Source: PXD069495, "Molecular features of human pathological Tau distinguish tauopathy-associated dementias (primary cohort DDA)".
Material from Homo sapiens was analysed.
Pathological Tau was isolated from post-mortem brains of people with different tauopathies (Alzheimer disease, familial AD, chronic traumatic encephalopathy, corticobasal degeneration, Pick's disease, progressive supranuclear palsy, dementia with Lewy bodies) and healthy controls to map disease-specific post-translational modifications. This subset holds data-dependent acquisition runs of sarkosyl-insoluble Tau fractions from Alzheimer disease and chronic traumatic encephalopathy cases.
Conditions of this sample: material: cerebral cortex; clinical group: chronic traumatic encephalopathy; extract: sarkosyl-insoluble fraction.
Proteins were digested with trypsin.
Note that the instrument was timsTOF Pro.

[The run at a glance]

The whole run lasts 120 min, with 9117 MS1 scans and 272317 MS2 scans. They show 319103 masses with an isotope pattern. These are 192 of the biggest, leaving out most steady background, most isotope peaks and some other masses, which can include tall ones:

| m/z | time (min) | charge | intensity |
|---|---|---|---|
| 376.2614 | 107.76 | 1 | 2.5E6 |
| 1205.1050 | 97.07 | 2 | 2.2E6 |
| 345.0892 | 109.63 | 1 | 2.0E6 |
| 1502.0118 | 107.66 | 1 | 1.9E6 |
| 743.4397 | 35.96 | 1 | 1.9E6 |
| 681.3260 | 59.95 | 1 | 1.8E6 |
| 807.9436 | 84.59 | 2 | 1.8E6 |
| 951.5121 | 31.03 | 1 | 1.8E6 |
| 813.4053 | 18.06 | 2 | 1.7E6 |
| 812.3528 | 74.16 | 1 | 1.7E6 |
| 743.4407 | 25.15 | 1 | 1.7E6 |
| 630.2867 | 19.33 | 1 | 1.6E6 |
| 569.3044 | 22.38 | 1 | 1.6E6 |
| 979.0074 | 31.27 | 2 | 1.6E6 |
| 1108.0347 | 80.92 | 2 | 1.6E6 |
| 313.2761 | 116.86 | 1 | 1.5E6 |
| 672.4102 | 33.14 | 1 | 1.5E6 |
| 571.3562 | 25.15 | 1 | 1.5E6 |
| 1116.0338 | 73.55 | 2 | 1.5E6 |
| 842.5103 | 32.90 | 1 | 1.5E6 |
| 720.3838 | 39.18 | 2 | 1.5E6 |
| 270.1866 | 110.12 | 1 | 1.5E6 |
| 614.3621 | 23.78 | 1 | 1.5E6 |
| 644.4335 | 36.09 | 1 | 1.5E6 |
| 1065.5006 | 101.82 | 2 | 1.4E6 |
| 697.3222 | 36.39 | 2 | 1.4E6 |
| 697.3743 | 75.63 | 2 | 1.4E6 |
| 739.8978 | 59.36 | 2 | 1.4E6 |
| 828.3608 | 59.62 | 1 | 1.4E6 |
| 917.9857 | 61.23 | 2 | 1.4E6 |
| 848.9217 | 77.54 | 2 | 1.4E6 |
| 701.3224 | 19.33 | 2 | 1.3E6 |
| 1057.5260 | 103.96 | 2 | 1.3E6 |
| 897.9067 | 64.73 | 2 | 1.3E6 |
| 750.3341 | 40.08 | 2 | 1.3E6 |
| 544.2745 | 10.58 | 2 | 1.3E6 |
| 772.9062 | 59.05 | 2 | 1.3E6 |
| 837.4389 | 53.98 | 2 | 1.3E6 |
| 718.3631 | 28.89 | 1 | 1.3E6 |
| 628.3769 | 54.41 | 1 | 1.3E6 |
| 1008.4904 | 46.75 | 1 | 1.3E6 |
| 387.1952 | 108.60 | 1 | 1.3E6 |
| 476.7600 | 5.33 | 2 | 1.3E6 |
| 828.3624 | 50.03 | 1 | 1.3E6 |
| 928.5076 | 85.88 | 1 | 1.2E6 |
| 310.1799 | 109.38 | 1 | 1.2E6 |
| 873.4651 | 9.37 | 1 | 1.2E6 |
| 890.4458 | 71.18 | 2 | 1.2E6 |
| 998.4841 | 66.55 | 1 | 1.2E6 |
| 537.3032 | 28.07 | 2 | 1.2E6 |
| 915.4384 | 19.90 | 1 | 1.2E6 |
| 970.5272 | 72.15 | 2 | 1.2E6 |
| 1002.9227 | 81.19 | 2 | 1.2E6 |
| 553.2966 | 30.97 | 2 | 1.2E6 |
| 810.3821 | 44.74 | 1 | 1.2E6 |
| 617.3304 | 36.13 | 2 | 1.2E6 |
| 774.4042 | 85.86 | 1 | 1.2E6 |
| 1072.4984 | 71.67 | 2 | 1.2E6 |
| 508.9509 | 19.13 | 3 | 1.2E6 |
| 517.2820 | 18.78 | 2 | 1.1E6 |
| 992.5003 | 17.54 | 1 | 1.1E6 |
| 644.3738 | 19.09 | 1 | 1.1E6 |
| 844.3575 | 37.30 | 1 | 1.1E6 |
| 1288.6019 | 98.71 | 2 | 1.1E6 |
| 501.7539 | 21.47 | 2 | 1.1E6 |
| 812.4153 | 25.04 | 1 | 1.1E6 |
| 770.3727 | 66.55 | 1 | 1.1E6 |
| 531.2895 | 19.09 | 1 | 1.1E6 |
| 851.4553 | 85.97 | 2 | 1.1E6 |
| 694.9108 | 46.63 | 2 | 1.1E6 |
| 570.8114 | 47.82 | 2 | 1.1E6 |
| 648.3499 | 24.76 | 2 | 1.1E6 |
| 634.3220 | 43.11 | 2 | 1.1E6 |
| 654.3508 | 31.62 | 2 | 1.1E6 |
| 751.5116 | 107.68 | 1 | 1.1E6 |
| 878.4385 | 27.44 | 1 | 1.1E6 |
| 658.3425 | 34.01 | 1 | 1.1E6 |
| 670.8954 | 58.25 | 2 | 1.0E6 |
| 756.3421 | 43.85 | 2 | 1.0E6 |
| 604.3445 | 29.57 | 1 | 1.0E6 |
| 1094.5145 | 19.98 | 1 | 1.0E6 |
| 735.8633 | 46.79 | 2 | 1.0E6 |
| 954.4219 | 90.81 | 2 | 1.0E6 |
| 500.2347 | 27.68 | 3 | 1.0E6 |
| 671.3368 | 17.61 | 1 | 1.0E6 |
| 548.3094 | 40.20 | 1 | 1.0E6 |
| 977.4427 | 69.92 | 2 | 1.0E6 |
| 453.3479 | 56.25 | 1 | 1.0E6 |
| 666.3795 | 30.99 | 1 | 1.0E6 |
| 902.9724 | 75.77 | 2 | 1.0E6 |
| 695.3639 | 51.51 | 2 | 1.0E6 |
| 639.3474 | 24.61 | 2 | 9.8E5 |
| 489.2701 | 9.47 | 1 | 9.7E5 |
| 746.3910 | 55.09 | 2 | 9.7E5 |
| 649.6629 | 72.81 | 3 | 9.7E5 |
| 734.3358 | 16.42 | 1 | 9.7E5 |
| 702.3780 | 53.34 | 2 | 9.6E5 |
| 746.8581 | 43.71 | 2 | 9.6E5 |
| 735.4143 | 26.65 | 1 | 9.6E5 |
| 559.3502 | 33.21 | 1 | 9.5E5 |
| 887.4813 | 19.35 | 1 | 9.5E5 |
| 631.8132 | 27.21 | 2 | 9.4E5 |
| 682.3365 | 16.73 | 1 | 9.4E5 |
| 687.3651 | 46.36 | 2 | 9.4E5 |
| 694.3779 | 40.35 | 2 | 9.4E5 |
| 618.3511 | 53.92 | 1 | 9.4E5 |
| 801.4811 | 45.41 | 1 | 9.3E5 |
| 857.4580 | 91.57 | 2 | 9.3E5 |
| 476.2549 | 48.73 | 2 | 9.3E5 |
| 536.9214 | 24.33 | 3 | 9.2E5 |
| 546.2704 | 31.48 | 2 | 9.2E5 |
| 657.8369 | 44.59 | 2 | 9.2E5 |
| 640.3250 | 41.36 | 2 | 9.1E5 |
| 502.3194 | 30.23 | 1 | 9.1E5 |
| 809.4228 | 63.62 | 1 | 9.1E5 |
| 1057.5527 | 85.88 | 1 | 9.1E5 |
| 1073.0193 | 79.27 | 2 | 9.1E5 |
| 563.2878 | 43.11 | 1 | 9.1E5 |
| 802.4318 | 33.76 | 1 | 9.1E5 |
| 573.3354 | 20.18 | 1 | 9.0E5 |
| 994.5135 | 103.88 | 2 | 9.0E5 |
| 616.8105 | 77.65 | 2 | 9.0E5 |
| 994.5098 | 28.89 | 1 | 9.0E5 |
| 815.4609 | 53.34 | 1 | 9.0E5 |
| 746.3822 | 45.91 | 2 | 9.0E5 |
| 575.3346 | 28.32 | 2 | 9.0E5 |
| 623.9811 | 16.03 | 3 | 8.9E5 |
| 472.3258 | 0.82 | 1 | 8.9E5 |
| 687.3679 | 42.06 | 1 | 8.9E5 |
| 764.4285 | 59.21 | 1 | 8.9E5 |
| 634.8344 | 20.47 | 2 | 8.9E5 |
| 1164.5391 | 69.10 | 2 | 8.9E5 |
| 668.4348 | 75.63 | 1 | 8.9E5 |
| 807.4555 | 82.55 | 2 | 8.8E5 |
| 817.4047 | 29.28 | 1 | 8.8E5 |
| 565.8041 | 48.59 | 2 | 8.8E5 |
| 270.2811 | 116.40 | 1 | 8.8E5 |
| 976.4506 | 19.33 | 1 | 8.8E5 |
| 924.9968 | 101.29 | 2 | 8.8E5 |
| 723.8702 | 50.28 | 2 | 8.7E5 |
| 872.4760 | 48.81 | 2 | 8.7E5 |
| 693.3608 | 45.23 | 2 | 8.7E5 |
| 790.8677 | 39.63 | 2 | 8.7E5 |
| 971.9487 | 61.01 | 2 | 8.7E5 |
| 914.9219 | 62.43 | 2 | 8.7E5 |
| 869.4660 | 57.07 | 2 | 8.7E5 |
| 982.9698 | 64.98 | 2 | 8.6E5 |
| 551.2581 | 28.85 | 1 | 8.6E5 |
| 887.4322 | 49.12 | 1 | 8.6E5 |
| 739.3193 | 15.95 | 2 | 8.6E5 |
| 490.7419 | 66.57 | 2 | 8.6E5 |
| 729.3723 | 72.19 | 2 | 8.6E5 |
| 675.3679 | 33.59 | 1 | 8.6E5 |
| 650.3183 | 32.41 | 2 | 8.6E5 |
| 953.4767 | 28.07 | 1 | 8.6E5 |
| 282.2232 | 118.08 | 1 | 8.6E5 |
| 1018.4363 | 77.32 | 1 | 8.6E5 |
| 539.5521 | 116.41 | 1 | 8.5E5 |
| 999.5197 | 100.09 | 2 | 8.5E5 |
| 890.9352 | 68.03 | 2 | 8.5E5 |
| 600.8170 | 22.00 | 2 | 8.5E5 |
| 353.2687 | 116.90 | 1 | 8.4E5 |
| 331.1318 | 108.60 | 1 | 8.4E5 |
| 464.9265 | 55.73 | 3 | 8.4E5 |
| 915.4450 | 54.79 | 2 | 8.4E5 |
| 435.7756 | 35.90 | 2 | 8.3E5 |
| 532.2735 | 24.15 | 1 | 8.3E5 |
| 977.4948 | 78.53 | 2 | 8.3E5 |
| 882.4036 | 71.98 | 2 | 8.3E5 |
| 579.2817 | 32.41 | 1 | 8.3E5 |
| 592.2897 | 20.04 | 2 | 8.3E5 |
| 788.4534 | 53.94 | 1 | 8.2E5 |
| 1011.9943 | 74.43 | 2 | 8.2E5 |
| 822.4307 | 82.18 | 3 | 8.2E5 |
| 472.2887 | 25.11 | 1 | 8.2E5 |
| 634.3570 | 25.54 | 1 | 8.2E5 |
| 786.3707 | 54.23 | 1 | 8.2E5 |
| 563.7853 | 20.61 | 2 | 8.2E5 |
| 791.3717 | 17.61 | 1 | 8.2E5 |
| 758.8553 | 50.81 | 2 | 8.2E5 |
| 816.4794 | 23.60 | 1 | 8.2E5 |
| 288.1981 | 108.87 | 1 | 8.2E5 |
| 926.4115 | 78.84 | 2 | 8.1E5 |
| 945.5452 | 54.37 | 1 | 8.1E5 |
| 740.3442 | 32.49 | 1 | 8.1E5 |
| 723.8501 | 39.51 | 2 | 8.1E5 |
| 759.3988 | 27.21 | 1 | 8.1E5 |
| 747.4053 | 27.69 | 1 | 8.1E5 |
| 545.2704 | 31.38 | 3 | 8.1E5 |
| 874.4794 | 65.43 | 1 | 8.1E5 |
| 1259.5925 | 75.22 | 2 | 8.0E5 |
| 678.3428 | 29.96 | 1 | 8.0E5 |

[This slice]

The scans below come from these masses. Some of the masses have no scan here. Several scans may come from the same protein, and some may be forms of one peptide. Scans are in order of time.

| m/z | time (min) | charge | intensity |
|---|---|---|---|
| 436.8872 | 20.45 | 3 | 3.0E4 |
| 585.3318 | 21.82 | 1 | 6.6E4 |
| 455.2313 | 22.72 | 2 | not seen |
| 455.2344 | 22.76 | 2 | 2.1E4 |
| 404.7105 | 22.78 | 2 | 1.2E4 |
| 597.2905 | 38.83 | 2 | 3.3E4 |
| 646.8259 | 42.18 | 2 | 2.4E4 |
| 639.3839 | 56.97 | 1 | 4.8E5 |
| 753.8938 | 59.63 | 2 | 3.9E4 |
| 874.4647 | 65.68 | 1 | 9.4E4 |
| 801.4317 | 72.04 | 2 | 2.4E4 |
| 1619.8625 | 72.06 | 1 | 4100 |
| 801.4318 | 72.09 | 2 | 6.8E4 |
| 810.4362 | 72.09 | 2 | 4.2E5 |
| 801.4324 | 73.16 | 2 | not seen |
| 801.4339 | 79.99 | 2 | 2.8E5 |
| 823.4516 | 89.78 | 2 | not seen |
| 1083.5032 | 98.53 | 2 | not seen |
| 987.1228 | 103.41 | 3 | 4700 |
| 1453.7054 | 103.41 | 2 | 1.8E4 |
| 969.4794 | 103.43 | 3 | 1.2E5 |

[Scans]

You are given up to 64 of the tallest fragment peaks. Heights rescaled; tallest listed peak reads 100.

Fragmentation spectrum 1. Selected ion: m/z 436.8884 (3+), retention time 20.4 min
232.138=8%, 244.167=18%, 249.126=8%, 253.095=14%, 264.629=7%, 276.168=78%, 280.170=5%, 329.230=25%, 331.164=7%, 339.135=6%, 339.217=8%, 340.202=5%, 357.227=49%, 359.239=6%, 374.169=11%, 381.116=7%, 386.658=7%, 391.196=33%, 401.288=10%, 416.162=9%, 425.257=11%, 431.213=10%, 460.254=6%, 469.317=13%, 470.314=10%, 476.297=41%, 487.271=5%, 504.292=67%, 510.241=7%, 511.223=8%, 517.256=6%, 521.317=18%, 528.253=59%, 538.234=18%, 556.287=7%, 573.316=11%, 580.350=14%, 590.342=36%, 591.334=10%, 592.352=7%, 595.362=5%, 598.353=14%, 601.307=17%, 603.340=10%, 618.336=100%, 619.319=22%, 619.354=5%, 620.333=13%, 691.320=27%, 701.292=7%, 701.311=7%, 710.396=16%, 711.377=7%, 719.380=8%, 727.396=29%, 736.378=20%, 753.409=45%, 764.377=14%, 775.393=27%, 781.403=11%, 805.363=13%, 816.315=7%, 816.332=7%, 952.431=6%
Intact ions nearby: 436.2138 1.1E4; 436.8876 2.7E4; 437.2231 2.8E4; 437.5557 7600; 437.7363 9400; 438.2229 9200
Putative peptide: RSLFNYHDTR (confident, 99%)
From: Septin-11 (SEPTIN11, Q9NVA2)
Peaks accounted for:
618.34 → b5
276.17 → y2
504.29 → b4
528.25 → y4
357.23 → b3
753.41 → a6
476.30 → a4
590.34 → a5
391.20 → y3
691.32 → y5
329.23 → a3
601.31 → b5-NH3
253.10 → internal HD
764.38 → b6-NH3
805.36 → y6
374.17 → y3-NH3
781.40 → b6
431.21 → precursor-NH3+++
339.22 → b3-H2O
511.22 → y4-NH3
510.24 → y4-H2O
264.63 → y4++
952.43 → y7
340.20 → b3-NH3
487.27 → b4-NH3

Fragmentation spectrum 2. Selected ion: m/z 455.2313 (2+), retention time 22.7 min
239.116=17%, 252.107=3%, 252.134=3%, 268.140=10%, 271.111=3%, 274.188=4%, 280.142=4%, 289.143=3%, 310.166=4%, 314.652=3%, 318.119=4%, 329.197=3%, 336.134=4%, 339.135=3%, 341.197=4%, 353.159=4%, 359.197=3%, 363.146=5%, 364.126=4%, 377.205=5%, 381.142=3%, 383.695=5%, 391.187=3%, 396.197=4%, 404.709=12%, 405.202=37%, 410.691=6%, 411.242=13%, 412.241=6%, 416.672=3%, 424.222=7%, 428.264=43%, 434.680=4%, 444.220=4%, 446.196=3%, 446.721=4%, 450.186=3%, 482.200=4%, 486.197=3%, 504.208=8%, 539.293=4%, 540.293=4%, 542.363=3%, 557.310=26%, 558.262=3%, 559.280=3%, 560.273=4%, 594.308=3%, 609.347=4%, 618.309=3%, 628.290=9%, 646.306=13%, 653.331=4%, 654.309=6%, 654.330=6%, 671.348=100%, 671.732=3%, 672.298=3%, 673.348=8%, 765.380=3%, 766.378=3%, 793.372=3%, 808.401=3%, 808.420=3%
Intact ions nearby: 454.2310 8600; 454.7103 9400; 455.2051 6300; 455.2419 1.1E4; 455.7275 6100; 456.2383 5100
Putative peptide: THNEPGVR (confident, 98%)
From: Septin-11 (SEPTIN11, Q9NVA2)
Peaks accounted for:
671.35 → y6
428.26 → y4
557.31 → y5
239.12 → b2
411.24 → y4-NH3
404.71 → y7++
654.33 → y6-NH3
482.20 → b4
396.20 → y7-NH3++
353.16 → b3
446.72 → precursor-NH3++
274.19 → y2
539.29 → y5-H2O
336.13 → b3-NH3
653.33 → y6-H2O
808.40 → y7

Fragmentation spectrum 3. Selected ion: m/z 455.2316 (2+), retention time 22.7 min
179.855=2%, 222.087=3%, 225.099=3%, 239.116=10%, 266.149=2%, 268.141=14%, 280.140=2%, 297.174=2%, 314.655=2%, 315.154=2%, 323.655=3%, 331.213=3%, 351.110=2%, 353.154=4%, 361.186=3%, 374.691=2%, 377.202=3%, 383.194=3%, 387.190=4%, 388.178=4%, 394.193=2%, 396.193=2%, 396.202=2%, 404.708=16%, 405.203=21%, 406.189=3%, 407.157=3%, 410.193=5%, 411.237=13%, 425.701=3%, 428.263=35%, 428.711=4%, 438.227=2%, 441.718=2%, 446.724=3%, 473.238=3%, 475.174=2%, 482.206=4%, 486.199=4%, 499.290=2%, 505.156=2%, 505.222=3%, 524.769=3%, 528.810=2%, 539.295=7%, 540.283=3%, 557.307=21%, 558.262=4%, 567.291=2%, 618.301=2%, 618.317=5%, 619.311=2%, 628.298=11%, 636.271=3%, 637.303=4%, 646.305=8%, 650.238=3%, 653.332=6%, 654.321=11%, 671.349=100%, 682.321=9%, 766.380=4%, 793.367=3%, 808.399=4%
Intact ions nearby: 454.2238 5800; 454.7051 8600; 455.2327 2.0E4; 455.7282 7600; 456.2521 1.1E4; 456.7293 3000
Same precursor as scan 2 and at about the same time. The peaks in common include scan 2's b2, b3, b4, y4, y5, y6, y7 and y7++.
Putative peptide: THNEPGVR (confident, 99%)
From: Septin-11 (SEPTIN11, Q9NVA2)
Peaks accounted for:
671.35 → y6
428.26 → y4
557.31 → y5
404.71 → y7++
411.24 → y4-NH3
654.32 → y6-NH3
239.12 → b2
539.30 → y5-H2O
653.33 → y6-H2O
808.40 → y7
482.21 → b4
353.15 → b3
540.28 → y5-NH3
636.27 → b6
383.19 → internal EPGV
331.21 → y3
446.72 → precursor-NH3++
396.19 → y7-NH3++

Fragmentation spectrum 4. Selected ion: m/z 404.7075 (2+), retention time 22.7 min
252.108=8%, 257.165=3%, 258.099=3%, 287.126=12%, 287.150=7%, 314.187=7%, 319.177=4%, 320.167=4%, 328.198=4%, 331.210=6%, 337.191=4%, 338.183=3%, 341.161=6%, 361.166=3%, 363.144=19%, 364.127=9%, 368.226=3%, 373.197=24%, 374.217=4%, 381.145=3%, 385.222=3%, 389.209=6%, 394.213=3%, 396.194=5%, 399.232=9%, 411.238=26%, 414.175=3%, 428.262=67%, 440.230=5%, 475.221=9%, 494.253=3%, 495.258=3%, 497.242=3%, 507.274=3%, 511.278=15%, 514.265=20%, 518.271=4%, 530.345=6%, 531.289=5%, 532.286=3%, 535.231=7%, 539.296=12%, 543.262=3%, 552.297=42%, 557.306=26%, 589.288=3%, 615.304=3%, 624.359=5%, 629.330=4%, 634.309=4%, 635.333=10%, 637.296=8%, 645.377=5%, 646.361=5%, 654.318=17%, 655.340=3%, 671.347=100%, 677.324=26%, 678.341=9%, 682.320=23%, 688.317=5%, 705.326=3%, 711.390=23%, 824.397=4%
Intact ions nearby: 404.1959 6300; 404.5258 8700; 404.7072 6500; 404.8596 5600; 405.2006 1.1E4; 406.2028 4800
Relative to scan 2, this peptide measures about 101.05 Da lighter. Recurring here: scan 2's y4, y5 and y6. Shifted by that mass: that scan's b3 to 252.11 (b2 here), b4 to 381.15 (b3 here).
Putative peptide: HNEPGVR (confident, 98%)
From: Septin-11 (SEPTIN11, Q9NVA2)
Peaks accounted for:
671.35 → y6
428.26 → y4
411.24 → y4-NH3
557.31 → y5
363.14 → b3-H2O
654.32 → y6-NH3
539.30 → y5-H2O
364.13 → b3-NH3
252.11 → b2
535.23 → b5
314.19 → y3-NH3
331.21 → y3
396.19 → precursor-NH3++
257.17 → y2-NH3
381.15 → b3

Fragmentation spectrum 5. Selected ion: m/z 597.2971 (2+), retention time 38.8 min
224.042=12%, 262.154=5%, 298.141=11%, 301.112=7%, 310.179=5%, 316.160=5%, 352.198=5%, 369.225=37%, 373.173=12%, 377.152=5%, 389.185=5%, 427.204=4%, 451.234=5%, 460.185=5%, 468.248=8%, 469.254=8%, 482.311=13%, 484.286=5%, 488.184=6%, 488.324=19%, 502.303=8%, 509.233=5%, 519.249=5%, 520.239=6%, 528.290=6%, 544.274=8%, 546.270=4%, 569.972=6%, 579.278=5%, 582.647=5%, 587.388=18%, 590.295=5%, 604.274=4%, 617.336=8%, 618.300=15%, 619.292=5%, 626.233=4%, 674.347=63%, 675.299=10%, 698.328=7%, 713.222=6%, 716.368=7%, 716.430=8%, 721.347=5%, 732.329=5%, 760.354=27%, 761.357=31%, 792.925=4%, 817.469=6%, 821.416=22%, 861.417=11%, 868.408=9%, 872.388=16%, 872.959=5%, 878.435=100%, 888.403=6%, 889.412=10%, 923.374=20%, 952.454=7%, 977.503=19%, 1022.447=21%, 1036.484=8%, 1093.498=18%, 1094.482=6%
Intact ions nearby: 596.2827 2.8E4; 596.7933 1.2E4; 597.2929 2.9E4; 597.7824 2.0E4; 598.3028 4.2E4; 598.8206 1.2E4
Putative peptide: DTVGFGDQINK (confident, 99%)
From: Septin-11 (SEPTIN11, Q9NVA2)
Peaks accounted for:
878.44 → y8
674.35 → y6
821.42 → y7
977.50 → y9
373.17 → b4
298.14 → b3-H2O
861.42 → y8-NH3
617.34 → y5
502.30 → y4
301.11 → internal GDQ
520.24 → b5
484.29 → y4-H2O

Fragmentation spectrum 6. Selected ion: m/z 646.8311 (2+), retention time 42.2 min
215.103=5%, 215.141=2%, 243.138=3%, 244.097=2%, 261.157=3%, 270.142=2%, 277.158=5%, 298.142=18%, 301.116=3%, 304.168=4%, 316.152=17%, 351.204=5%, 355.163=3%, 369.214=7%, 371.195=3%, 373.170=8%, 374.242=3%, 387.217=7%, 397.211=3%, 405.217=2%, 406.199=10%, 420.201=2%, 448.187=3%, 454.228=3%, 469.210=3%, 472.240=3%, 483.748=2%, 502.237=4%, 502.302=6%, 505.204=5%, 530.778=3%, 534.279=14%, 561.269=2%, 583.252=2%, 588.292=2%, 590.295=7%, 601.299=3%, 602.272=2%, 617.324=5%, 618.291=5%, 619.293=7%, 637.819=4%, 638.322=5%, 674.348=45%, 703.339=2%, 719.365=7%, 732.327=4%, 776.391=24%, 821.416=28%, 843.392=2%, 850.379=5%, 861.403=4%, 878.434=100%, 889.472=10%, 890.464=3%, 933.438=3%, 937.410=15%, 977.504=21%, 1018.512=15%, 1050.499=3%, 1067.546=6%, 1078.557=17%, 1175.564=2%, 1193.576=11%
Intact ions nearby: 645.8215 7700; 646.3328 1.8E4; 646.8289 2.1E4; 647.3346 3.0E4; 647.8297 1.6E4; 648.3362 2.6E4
Relative to scan 5, the neutral mass is about 99.07 Da heavier. Recurring here: that scan's y4, y5, y6, y7, y8 and y9. Shifted by that mass: that scan's b4 to 472.24 (b5 here).
Putative peptide: VDTVGFGDQINK (confident, 99%)
From: Septin-11 (SEPTIN11, Q9NVA2)
Peaks accounted for:
878.43 → y8
674.35 → y6
821.42 → y7
977.50 → y9
298.14 → b3-H2O
316.15 → b3
1078.56 → y10
1193.58 → y11
373.17 → internal DTVG
502.30 → y4
638.32 → precursor-NH3++
215.10 → b2
617.32 → y5
861.40 → y8-NH3
304.17 → internal VGF
637.82 → precursor-H2O++
472.24 → b5
454.23 → b5-H2O
261.16 → y2
448.19 → internal FGDQ
601.30 → b6-H2O
374.24 → y3
301.12 → internal GDQ
397.21 → b4-H2O
530.78 → y10-H2O++
1175.56 → y11-H2O
588.29 → y11-H2O++
405.22 → internal TVGF

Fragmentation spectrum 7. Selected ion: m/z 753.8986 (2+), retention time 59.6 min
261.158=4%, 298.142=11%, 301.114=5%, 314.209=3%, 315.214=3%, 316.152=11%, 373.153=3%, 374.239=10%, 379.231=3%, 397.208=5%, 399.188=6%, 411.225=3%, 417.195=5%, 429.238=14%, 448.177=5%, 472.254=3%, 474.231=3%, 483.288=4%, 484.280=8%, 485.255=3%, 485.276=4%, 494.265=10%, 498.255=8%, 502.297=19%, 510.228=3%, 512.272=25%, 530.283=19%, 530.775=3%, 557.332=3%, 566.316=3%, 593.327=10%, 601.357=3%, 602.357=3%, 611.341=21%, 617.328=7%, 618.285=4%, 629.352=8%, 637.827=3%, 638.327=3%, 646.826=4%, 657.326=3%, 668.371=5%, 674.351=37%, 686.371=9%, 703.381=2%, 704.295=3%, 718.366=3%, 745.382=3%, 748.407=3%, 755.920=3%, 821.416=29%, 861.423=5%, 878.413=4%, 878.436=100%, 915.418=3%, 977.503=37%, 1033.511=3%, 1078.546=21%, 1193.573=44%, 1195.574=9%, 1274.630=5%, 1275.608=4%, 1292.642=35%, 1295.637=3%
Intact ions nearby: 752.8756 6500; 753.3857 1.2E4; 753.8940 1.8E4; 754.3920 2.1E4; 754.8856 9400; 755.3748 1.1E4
Relative to scan 6, this peptide measures about 214.13 Da heavier. Recurring here: that scan's y4, y5, y6, y7, y8, y9, y10 and y11. Shifted by that mass: scan 6's b2 to 429.24 (b4 here), b3 to 530.28 (b5 here), b5 to 686.37 (b7 here).
Putative peptide: TIVDTVGFGDQINK (confident, 99%)
From: Septin-11 (SEPTIN11, Q9NVA2)
Peaks accounted for:
878.44 → y8
1193.57 → y11
977.50 → y9
674.35 → y6
1292.64 → y12
821.42 → y7
512.27 → b5-H2O
611.34 → b6-H2O
1078.55 → y10
530.28 → b5
502.30 → y4
429.24 → b4
298.14 → internal VDT-H2O
316.15 → internal VDT
374.24 → y3
686.37 → b7
629.35 → b6
617.33 → y5
1274.63 → y12-H2O
861.42 → y8-NH3
668.37 → b7-H2O
301.11 → internal GDQ
646.83 → y12++
261.16 → y2
485.28 → y4-NH3
1275.61 → y12-NH3
411.23 → b4-H2O
530.78 → y10-H2O++
638.33 → y12-H2O++ isotope
657.33 → y6-NH3
601.36 → a6
314.21 → b3
745.38 → precursor-NH3++
637.83 → y12-H2O++
703.38 → y13++

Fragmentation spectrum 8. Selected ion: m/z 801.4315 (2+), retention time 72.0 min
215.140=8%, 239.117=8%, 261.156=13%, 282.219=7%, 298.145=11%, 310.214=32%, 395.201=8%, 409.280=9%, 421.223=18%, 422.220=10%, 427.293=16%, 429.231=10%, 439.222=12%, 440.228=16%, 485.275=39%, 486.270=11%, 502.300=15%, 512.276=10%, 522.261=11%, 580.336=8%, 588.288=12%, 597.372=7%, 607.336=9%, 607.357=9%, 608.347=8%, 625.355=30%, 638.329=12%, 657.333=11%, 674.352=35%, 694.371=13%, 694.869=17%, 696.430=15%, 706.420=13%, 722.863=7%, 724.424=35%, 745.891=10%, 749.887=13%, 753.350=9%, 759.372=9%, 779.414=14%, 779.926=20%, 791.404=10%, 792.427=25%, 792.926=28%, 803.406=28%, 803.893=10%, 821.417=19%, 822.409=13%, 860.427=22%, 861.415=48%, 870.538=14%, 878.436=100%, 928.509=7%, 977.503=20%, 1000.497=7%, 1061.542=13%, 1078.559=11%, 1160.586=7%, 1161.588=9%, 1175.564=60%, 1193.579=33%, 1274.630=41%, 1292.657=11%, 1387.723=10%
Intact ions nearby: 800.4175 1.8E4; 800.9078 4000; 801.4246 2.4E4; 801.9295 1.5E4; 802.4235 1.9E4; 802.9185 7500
Compared with scan 7, this peptide measures about 95.07 Da heavier. The peaks in common include scan 7's y2, y4, y6, y7, y8, y9 and y10. Moved by the same mass, divided by the ion's charge: scan 7's b5 to 625.36 (b6 here), b6 to 724.42 (b7 here), y12 to 1387.72 (y13 here), y12++ to 694.37 (y13++ here).
Putative peptide: LTIVD[Dehydrated]TVGFGDQINK (leaning, 80%); or LTIVDT[Dehydrated]VGFGDQINK (doubtful, 5%)
Same sequence; the site is what is uncertain.
From: Septin-11 (SEPTIN11, Q9NVA2)
Peaks accounted for (best match):
878.44 → y8
1175.56 → y11
861.42 → y8-NH3
1274.63 → y12
485.28 → y4-NH3
724.42 → b7
674.35 → y6
310.21 → b3-H2O
625.36 → b6
803.41 → y7-H2O
792.93 → precursor-NH3++
792.43 → precursor-H2O++
860.43 → y8-H2O
977.50 → y9
821.42 → y7
694.87 → y13++ isotope
427.29 → b4
502.30 → y4
696.43 → a7
1061.54 → y10-NH3
706.42 → b7-H2O
694.37 → y13++
261.16 → y2
588.29 → y11++
1078.56 → y10
657.33 → y6-NH3
1387.72 → y13
409.28 → b4-H2O
607.34 → b6-H2O
215.14 → b2
928.51 → b9

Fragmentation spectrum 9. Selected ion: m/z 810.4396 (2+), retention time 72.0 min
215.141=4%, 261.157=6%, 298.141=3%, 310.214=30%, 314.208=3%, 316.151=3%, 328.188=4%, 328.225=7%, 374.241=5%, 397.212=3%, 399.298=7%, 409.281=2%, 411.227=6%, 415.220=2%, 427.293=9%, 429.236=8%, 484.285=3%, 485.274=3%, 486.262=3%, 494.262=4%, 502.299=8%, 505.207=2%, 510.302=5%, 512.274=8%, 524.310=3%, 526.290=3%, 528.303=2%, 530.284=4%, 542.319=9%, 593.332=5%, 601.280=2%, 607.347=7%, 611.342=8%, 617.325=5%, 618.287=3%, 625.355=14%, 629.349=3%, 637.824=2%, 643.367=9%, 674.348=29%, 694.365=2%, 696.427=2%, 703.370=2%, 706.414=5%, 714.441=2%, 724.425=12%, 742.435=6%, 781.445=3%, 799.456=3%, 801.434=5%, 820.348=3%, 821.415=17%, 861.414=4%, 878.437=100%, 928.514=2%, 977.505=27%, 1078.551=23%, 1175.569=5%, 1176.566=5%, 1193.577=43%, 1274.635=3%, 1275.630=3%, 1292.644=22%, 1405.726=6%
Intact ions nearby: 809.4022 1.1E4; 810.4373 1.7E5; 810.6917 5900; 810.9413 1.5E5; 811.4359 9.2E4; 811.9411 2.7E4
Against scan 7, the neutral mass is about 113.08 Da heavier. The peaks in common include that scan's y6, y7, y8, y9, y10, y11, y12 and y13++. Shifted by that mass: scan 7's b3 to 427.29 (b4 here), b4 to 542.32 (b5 here), b5 to 643.37 (b6 here), b6 to 742.44 (b7 here), b7 to 799.46 (b8 here).
Putative peptide: LTIVDTVGFGDQINK (confident, 99%)
From: Septin-11 (SEPTIN11, Q9NVA2)
Peaks accounted for:
878.44 → y8
1193.58 → y11
310.21 → b3-H2O
674.35 → y6
977.51 → y9
1078.55 → y10
1292.64 → y12
821.42 → y7
625.36 → b6-H2O
724.43 → b7-H2O
643.37 → b6
427.29 → b4
542.32 → b5
502.30 → y4
429.24 → internal TIVD
328.23 → b3
399.30 → a4
261.16 → y2
1405.73 → y13
742.44 → b7
1176.57 → y11-H2O isotope
801.43 → precursor-H2O++
374.24 → y3
617.33 → y5
1175.57 → y11-H2O
861.41 → y8-NH3
328.19 → internal IVD
215.14 → b2
316.15 → internal VDT
485.27 → y4-NH3
799.46 → b8
781.45 → b8-H2O
1275.63 → y12-NH3
298.14 → internal VDT-H2O
524.31 → b5-H2O
484.29 → y4-H2O
1274.64 → y12-H2O
314.21 → internal TIV
694.37 → y13-H2O++
637.82 → y12-H2O++
409.28 → b4-H2O
928.51 → b9-H2O
415.22 → internal VDTV
703.37 → y13++
714.44 → a7

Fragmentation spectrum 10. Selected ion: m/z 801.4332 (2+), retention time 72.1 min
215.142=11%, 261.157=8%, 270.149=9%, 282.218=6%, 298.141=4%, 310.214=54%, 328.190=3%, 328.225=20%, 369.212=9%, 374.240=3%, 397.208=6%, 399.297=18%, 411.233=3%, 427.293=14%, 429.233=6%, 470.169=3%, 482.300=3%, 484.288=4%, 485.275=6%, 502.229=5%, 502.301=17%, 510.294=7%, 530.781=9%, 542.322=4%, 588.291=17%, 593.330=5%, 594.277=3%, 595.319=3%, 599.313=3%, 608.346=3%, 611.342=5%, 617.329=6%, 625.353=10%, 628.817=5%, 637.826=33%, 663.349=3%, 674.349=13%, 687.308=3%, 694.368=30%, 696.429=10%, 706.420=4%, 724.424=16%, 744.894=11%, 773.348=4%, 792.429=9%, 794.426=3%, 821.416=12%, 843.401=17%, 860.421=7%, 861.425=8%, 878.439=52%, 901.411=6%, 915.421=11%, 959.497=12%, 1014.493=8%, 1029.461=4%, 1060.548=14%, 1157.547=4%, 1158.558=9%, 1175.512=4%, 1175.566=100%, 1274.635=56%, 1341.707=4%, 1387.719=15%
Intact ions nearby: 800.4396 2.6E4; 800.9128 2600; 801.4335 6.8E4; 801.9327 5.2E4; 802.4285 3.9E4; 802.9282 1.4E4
Compared with scan 9, this peptide measures about 18.01 Da lighter. The peaks in common include scan 9's b5, y2, y3, y4, y5, y6, y7 and y8. Moved by the same mass: that scan's b6 to 625.35, b7 to 724.42, y10 to 1060.55, y11 to 1175.57, y12 to 1274.64.
Putative peptide: LTIVDT[Dehydrated]VGFGDQINK (tentative, 55%); or none of these (tentative, 45%)
From: Septin-11 (SEPTIN11, Q9NVA2), if the peptide is right
Peaks accounted for:
1175.57 → y11
1274.64 → y12
310.21 → b3-H2O
878.44 → y8
637.83 → y12++
694.37 → y13++
328.23 → b3
399.30 → a4
502.30 → y4
588.29 → y11++
724.42 → b7
1387.72 → y13
427.29 → b4
1060.55 → y10
674.35 → y6
821.42 → y7
959.50 → y9-H2O
215.14 → b2
744.89 → y14++
696.43 → a7
625.35 → b6
792.43 → precursor-H2O++
530.78 → y10++
1158.56 → y11-NH3
261.16 → y2
861.43 → y8-NH3
860.42 → y8-H2O
429.23 → internal TIVD
397.21 → internal VDT[Dehydrated]V
617.33 → y5
485.28 → y4-NH3
628.82 → y12-H2O++
1157.55 → y11-H2O
484.29 → y4-H2O
298.14 → internal VDT[Dehydrated]
1341.71 → b13
542.32 → b5
706.42 → b7-H2O
374.24 → y3
328.19 → internal IVD
599.31 → y5-H2O

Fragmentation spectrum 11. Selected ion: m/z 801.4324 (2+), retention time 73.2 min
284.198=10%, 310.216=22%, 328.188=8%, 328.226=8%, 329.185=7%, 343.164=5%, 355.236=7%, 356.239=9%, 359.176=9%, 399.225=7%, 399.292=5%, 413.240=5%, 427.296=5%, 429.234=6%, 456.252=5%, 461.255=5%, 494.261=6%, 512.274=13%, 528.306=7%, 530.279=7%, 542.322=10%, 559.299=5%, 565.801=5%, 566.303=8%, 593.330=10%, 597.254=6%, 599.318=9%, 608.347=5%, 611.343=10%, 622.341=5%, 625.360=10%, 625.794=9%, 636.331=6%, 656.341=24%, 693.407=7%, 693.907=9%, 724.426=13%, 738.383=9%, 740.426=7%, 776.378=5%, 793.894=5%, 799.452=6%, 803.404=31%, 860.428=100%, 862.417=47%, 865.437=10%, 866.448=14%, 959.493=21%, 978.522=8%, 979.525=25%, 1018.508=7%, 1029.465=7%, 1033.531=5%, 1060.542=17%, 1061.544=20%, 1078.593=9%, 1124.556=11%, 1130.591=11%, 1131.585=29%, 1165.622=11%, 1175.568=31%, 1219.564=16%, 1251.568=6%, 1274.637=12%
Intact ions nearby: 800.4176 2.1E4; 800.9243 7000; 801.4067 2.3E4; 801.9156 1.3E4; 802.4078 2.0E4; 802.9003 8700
Against scan 9, this peptide measures about 18.01 Da lighter. Recurring here: scan 9's b3, b4, b5 and b8. Moved by the same mass: scan 9's y5 to 599.32, y6 to 656.34, y7 to 803.40, y8 to 860.43, y9 to 959.49.
Putative peptide: LTIVDTVGFGD[Dehydrated]QINK (fairly confident, 85%); or none of these (doubtful, 15%)
From: Septin-11 (SEPTIN11, Q9NVA2)
Peaks accounted for:
860.43 → y8
1175.57 → y11
803.40 → y7
656.34 → y6
310.22 → b3-H2O
959.49 → y9
1061.54 → y10 isotope
1060.54 → y10
724.43 → b7-H2O
1274.64 → y12
625.36 → b6-H2O
542.32 → b5
599.32 → y5
328.19 → internal IVD
328.23 → b3
799.45 → b8
429.23 → internal TIVD
427.30 → b4

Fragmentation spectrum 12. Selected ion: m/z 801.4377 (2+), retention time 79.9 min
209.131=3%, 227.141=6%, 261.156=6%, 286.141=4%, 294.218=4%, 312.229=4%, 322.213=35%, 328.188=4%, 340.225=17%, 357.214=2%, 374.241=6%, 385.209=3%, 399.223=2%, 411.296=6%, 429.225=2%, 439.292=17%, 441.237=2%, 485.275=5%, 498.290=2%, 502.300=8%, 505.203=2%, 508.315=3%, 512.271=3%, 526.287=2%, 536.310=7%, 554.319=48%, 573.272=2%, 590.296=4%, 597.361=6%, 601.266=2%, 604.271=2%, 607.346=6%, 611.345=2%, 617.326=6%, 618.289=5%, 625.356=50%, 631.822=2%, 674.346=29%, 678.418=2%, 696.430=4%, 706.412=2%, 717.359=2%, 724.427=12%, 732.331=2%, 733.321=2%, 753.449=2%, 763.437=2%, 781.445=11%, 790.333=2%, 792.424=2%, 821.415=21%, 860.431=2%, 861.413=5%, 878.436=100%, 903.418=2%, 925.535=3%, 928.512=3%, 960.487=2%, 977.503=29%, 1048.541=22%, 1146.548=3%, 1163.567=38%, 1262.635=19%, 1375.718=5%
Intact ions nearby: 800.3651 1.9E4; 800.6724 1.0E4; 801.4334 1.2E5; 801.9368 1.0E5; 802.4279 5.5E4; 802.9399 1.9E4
Putative peptide: LT[Dehydrated]IVDTVGFGDQINK (doubtful, 35%); or LTIVDT[Dehydrated]VGFGDQINK (doubtful, 30%); or LTIVD[Dehydrated]TVGFGDQINK (doubtful, 20%); or none of these (doubtful, 15%)
Same sequence; the site is what is uncertain.
From: Septin-11 (SEPTIN11, Q9NVA2)
Peaks accounted for (best match):
878.44 → y8
625.36 → b6
674.35 → y6
977.50 → y9
821.42 → y7
724.43 → b7
781.45 → b8
502.30 → y4
617.33 → y5
597.36 → a6
607.35 → b6-H2O
261.16 → y2
374.24 → y3
861.41 → y8-NH3
485.28 → y4-NH3
696.43 → a7
328.19 → internal IVD
928.51 → b9
763.44 → b8-H2O
357.21 → y3-NH3
860.43 → y8-H2O
960.49 → y9-NH3
792.42 → precursor-H2O++
706.41 → b7-H2O
753.45 → a8

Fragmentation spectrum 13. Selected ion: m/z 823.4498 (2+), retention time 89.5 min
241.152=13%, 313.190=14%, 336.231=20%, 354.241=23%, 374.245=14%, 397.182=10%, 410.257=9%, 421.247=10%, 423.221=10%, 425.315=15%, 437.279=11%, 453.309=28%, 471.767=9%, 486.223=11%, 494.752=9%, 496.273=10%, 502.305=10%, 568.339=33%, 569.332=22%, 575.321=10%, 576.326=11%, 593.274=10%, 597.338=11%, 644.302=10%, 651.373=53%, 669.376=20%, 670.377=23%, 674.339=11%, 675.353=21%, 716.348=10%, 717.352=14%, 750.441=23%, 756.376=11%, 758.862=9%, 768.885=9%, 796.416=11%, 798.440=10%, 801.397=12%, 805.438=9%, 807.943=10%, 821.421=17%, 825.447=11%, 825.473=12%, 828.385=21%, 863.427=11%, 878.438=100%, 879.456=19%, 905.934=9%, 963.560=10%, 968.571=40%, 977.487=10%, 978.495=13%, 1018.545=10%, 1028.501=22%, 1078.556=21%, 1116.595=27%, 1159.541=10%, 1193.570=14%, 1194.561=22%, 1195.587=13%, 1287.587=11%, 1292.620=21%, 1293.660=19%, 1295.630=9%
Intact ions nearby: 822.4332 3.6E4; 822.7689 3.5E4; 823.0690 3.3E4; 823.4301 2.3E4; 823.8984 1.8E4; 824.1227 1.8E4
Against scan 9, the neutral mass is about 26.02 Da heavier. Recurring here: scan 9's y3, y4, y6, y7, y8, y9, y10 and y11. Shifted by that mass: scan 9's b3 to 354.24, b4 to 453.31, b5 to 568.34, b6 to 669.38, b8 to 825.47.
Putative peptide: [Delta:H(2)C(2)]-LTIVDTVGFGDQINK (fairly confident, 90%)
From: Septin-11 (SEPTIN11, Q9NVA2)
Peaks accounted for:
878.44 → y8
651.37 → b6-H2O
568.34 → b5
453.31 → b4
750.44 → b7-H2O
354.24 → b3
1078.56 → y10
336.23 → b3-H2O
669.38 → b6
821.42 → y7
425.32 → a4
1193.57 → y11
374.25 → y3
241.15 → b2
825.47 → b8
674.34 → y6
502.31 → y4
977.49 → y9

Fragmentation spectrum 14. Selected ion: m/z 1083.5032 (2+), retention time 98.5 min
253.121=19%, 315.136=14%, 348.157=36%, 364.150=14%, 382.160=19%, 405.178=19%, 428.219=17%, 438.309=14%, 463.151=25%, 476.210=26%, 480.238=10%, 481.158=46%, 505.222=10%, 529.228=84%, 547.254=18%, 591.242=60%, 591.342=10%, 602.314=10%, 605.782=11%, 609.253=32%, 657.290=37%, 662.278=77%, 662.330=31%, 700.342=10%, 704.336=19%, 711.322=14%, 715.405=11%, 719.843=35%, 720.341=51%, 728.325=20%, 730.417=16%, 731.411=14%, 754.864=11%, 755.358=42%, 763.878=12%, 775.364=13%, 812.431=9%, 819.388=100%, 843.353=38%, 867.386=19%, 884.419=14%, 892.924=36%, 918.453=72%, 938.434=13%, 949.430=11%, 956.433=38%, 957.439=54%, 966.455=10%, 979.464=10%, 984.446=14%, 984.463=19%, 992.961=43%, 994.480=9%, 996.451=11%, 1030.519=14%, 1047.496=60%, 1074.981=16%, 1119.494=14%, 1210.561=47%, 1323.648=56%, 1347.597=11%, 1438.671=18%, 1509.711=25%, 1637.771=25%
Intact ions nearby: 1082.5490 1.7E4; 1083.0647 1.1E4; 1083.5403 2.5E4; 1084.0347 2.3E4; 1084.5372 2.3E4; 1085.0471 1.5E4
Putative peptide: DDSYKPIVEYIDAQFEAY (confident, 99%)
From: Septin-11 (SEPTIN11, Q9NVA2)
Peaks accounted for:
819.39 → b7
529.23 → y4
918.45 → b8
1047.50 → b9
591.24 → b5-H2O
1323.65 → b11
957.44 → b16++
720.34 → b12++ isotope
1210.56 → b10
481.16 → b4
992.96 → b17++
755.36 → b13++
956.43 → y8
843.35 → y7
657.29 → y5
892.92 → b15++
348.16 → internal FEA
719.84 → b12++
609.25 → b5
662.33 → b11++
476.21 → internal AQFE
1509.71 → b13
463.15 → b4-H2O
1637.77 → b14
728.33 → y6
382.16 → y3
253.12 → y2
405.18 → internal QFE
1438.67 → b12
1074.98 → precursor-NH3++
1119.49 → y9
884.42 → b15-NH3++
711.32 → b12-NH3++
364.15 → y3-H2O
438.31 → internal KPIV
984.45 → b17-NH3++
938.43 → y8-H2O
715.41 → internal PIVEYI
605.78 → b10++
1347.60 → y11
602.31 → internal PIVEY

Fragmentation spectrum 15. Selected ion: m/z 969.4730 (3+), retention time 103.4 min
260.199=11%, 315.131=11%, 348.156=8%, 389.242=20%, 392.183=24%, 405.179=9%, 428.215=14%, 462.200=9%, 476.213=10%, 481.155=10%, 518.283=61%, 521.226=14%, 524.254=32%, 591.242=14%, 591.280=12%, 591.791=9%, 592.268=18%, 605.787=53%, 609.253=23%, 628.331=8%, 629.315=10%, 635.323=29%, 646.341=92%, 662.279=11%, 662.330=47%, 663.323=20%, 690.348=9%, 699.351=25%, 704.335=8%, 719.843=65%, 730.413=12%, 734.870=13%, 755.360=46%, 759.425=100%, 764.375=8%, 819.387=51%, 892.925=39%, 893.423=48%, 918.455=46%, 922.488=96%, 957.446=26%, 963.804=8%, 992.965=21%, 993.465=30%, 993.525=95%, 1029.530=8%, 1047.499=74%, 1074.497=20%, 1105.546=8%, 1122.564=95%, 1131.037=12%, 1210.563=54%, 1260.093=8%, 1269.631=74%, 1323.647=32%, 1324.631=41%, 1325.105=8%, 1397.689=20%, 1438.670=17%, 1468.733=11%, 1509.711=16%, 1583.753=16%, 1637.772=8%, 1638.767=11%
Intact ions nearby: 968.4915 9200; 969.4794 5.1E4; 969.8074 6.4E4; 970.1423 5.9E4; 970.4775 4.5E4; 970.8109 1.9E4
Against scan 14, this peptide measures about 740.41 Da heavier. Recurring here: that scan's b12, b12++, b13, b13++, b14, b15++, b16++ and b17++. Moved by the same mass: scan 14's y2 to 993.53 (y8 here), y3 to 1122.56 (y9 here), y4 to 1269.63 (y10 here), y5 to 1397.69 (y11 here), y6 to 1468.73 (y12 here).
Putative peptide: DDSYKPIVEYIDAQFEAYLQEELK (confident, 99%)
From: Septin-11 (SEPTIN11, Q9NVA2)
Peaks accounted for:
759.43 → y6
922.49 → y7
1122.56 → y9
993.53 → y8
646.34 → y5
1047.50 → b9
1269.63 → y10
719.84 → b12++
518.28 → y4
1210.56 → b10
605.79 → b10++
819.39 → b7
893.42 → b15++ isotope
662.33 → b11++
918.46 → b8
755.36 → b13++
892.93 → b15++
1323.65 → b11
524.25 → b9++
993.47 → b17++ isotope
635.32 → y10++
957.45 → b16++
699.35 → y11++
392.18 → internal VEY
609.25 → b5
992.97 → b17++
1397.69 → y11
389.24 → y3
1074.50 → b18++
1438.67 → b12
1509.71 → b13
1583.75 → y13
591.24 → b5-H2O
428.22 → internal IDAQ
521.23 → internal EYID
734.87 → y12++
1131.04 → b19++
315.13 → internal DAQ
1638.77 → b14 isotope
260.20 → y2
1468.73 → y12
481.16 → b4
476.21 → internal AQFE
629.32 → y5-NH3
462.20 → internal DAQF
405.18 → internal QFE
690.35 → y11-H2O++
1637.77 → b14
628.33 → y5-H2O
1105.55 → y9-NH3
348.16 → internal FEA
963.80 → precursor-NH3+++

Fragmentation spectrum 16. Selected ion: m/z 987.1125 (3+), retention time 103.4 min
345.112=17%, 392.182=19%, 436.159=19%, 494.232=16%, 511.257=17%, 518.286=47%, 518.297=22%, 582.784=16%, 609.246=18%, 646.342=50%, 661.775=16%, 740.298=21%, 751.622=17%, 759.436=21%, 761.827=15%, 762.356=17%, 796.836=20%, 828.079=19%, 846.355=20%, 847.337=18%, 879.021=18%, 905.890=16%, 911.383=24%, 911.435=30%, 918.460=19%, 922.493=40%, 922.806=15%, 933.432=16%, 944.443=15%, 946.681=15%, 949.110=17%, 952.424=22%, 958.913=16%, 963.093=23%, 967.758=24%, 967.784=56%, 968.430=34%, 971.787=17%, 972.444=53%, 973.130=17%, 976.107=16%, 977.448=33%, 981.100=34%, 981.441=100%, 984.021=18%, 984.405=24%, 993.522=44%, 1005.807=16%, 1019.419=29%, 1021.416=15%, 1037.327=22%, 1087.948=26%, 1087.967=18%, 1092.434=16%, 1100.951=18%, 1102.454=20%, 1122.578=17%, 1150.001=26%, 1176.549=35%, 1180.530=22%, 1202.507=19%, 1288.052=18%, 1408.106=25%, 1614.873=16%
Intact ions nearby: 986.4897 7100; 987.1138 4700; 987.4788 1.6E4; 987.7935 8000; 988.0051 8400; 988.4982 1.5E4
Putative peptide: DDSYKPIVEYIDAQFEAYLQEELK, carrying an iron(III) ion in place of three protons (+52.911 Da) at an undetermined site (tentative, 40%); or none of these (tentative, 60%)
From: Septin-11 (SEPTIN11, Q9NVA2), if the peptide is right
Peaks accounted for:
981.44 → precursor-NH3+++
646.34 → y5
518.29 → y4
993.52 → y8
922.49 → y7
981.10 → precursor-H2O+++
1019.42 → b17++
759.44 → y6
918.46 → b8
392.18 → internal VEY
1100.95 → b18++
609.25 → b5
1122.58 → y9
1092.43 → b18-NH3++
1021.42 → y16++

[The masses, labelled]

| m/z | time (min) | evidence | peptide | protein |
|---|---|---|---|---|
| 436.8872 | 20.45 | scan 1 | RSLFNYHDTR | SEPTIN11 |
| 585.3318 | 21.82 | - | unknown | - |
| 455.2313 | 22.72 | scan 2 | THNEPGVR | SEPTIN11 |
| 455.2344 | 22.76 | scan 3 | THNEPGVR | SEPTIN11 |
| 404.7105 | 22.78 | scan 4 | HNEPGVR | SEPTIN11 |
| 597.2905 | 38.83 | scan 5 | DTVGFGDQINK | SEPTIN11 |
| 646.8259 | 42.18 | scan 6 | VDTVGFGDQINK | SEPTIN11 |
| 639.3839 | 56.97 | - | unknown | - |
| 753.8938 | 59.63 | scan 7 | TIVDTVGFGDQINK | SEPTIN11 |
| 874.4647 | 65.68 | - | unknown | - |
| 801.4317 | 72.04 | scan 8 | LTIVD[Dehydrated]TVGFGDQINK (site uncertain) | SEPTIN11 |
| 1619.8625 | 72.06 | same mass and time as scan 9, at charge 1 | LTIVDTVGFGDQINK | SEPTIN11 |
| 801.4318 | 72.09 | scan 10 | LTIVDT[Dehydrated]VGFGDQINK (uncertain) | SEPTIN11, if the peptide is right |
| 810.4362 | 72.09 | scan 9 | LTIVDTVGFGDQINK | SEPTIN11 |
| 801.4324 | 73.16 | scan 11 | LTIVDTVGFGD[Dehydrated]QINK | SEPTIN11 |
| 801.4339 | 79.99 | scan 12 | LT[Dehydrated]IVDTVGFGDQINK (site uncertain) | SEPTIN11 |
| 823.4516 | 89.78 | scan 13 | [Delta:H(2)C(2)]-LTIVDTVGFGDQINK | SEPTIN11 |
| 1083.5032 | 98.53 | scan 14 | DDSYKPIVEYIDAQFEAY | SEPTIN11 |
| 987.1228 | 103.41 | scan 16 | DDSYKPIVEYIDAQFEAYLQEELK plus an iron(III) ion in place of three protons (+52.911 Da), site not determined (only a guess) | SEPTIN11, if the peptide is right |
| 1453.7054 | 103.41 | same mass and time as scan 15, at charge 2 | DDSYKPIVEYIDAQFEAYLQEELK | SEPTIN11 |
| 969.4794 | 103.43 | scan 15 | DDSYKPIVEYIDAQFEAYLQEELK | SEPTIN11 |

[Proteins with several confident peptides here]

- Scans 1, 2, 3, 4, 5, 6, 7, 8, 9, 11, 12, 13, 14 and 15: 9 peptides of Septin-11 (SEPTIN11, Q9NVA2). These scans cover residues 72-79, 96-134 and 137-146 of its 429 residues. Scans 10 and 16 may belong here too.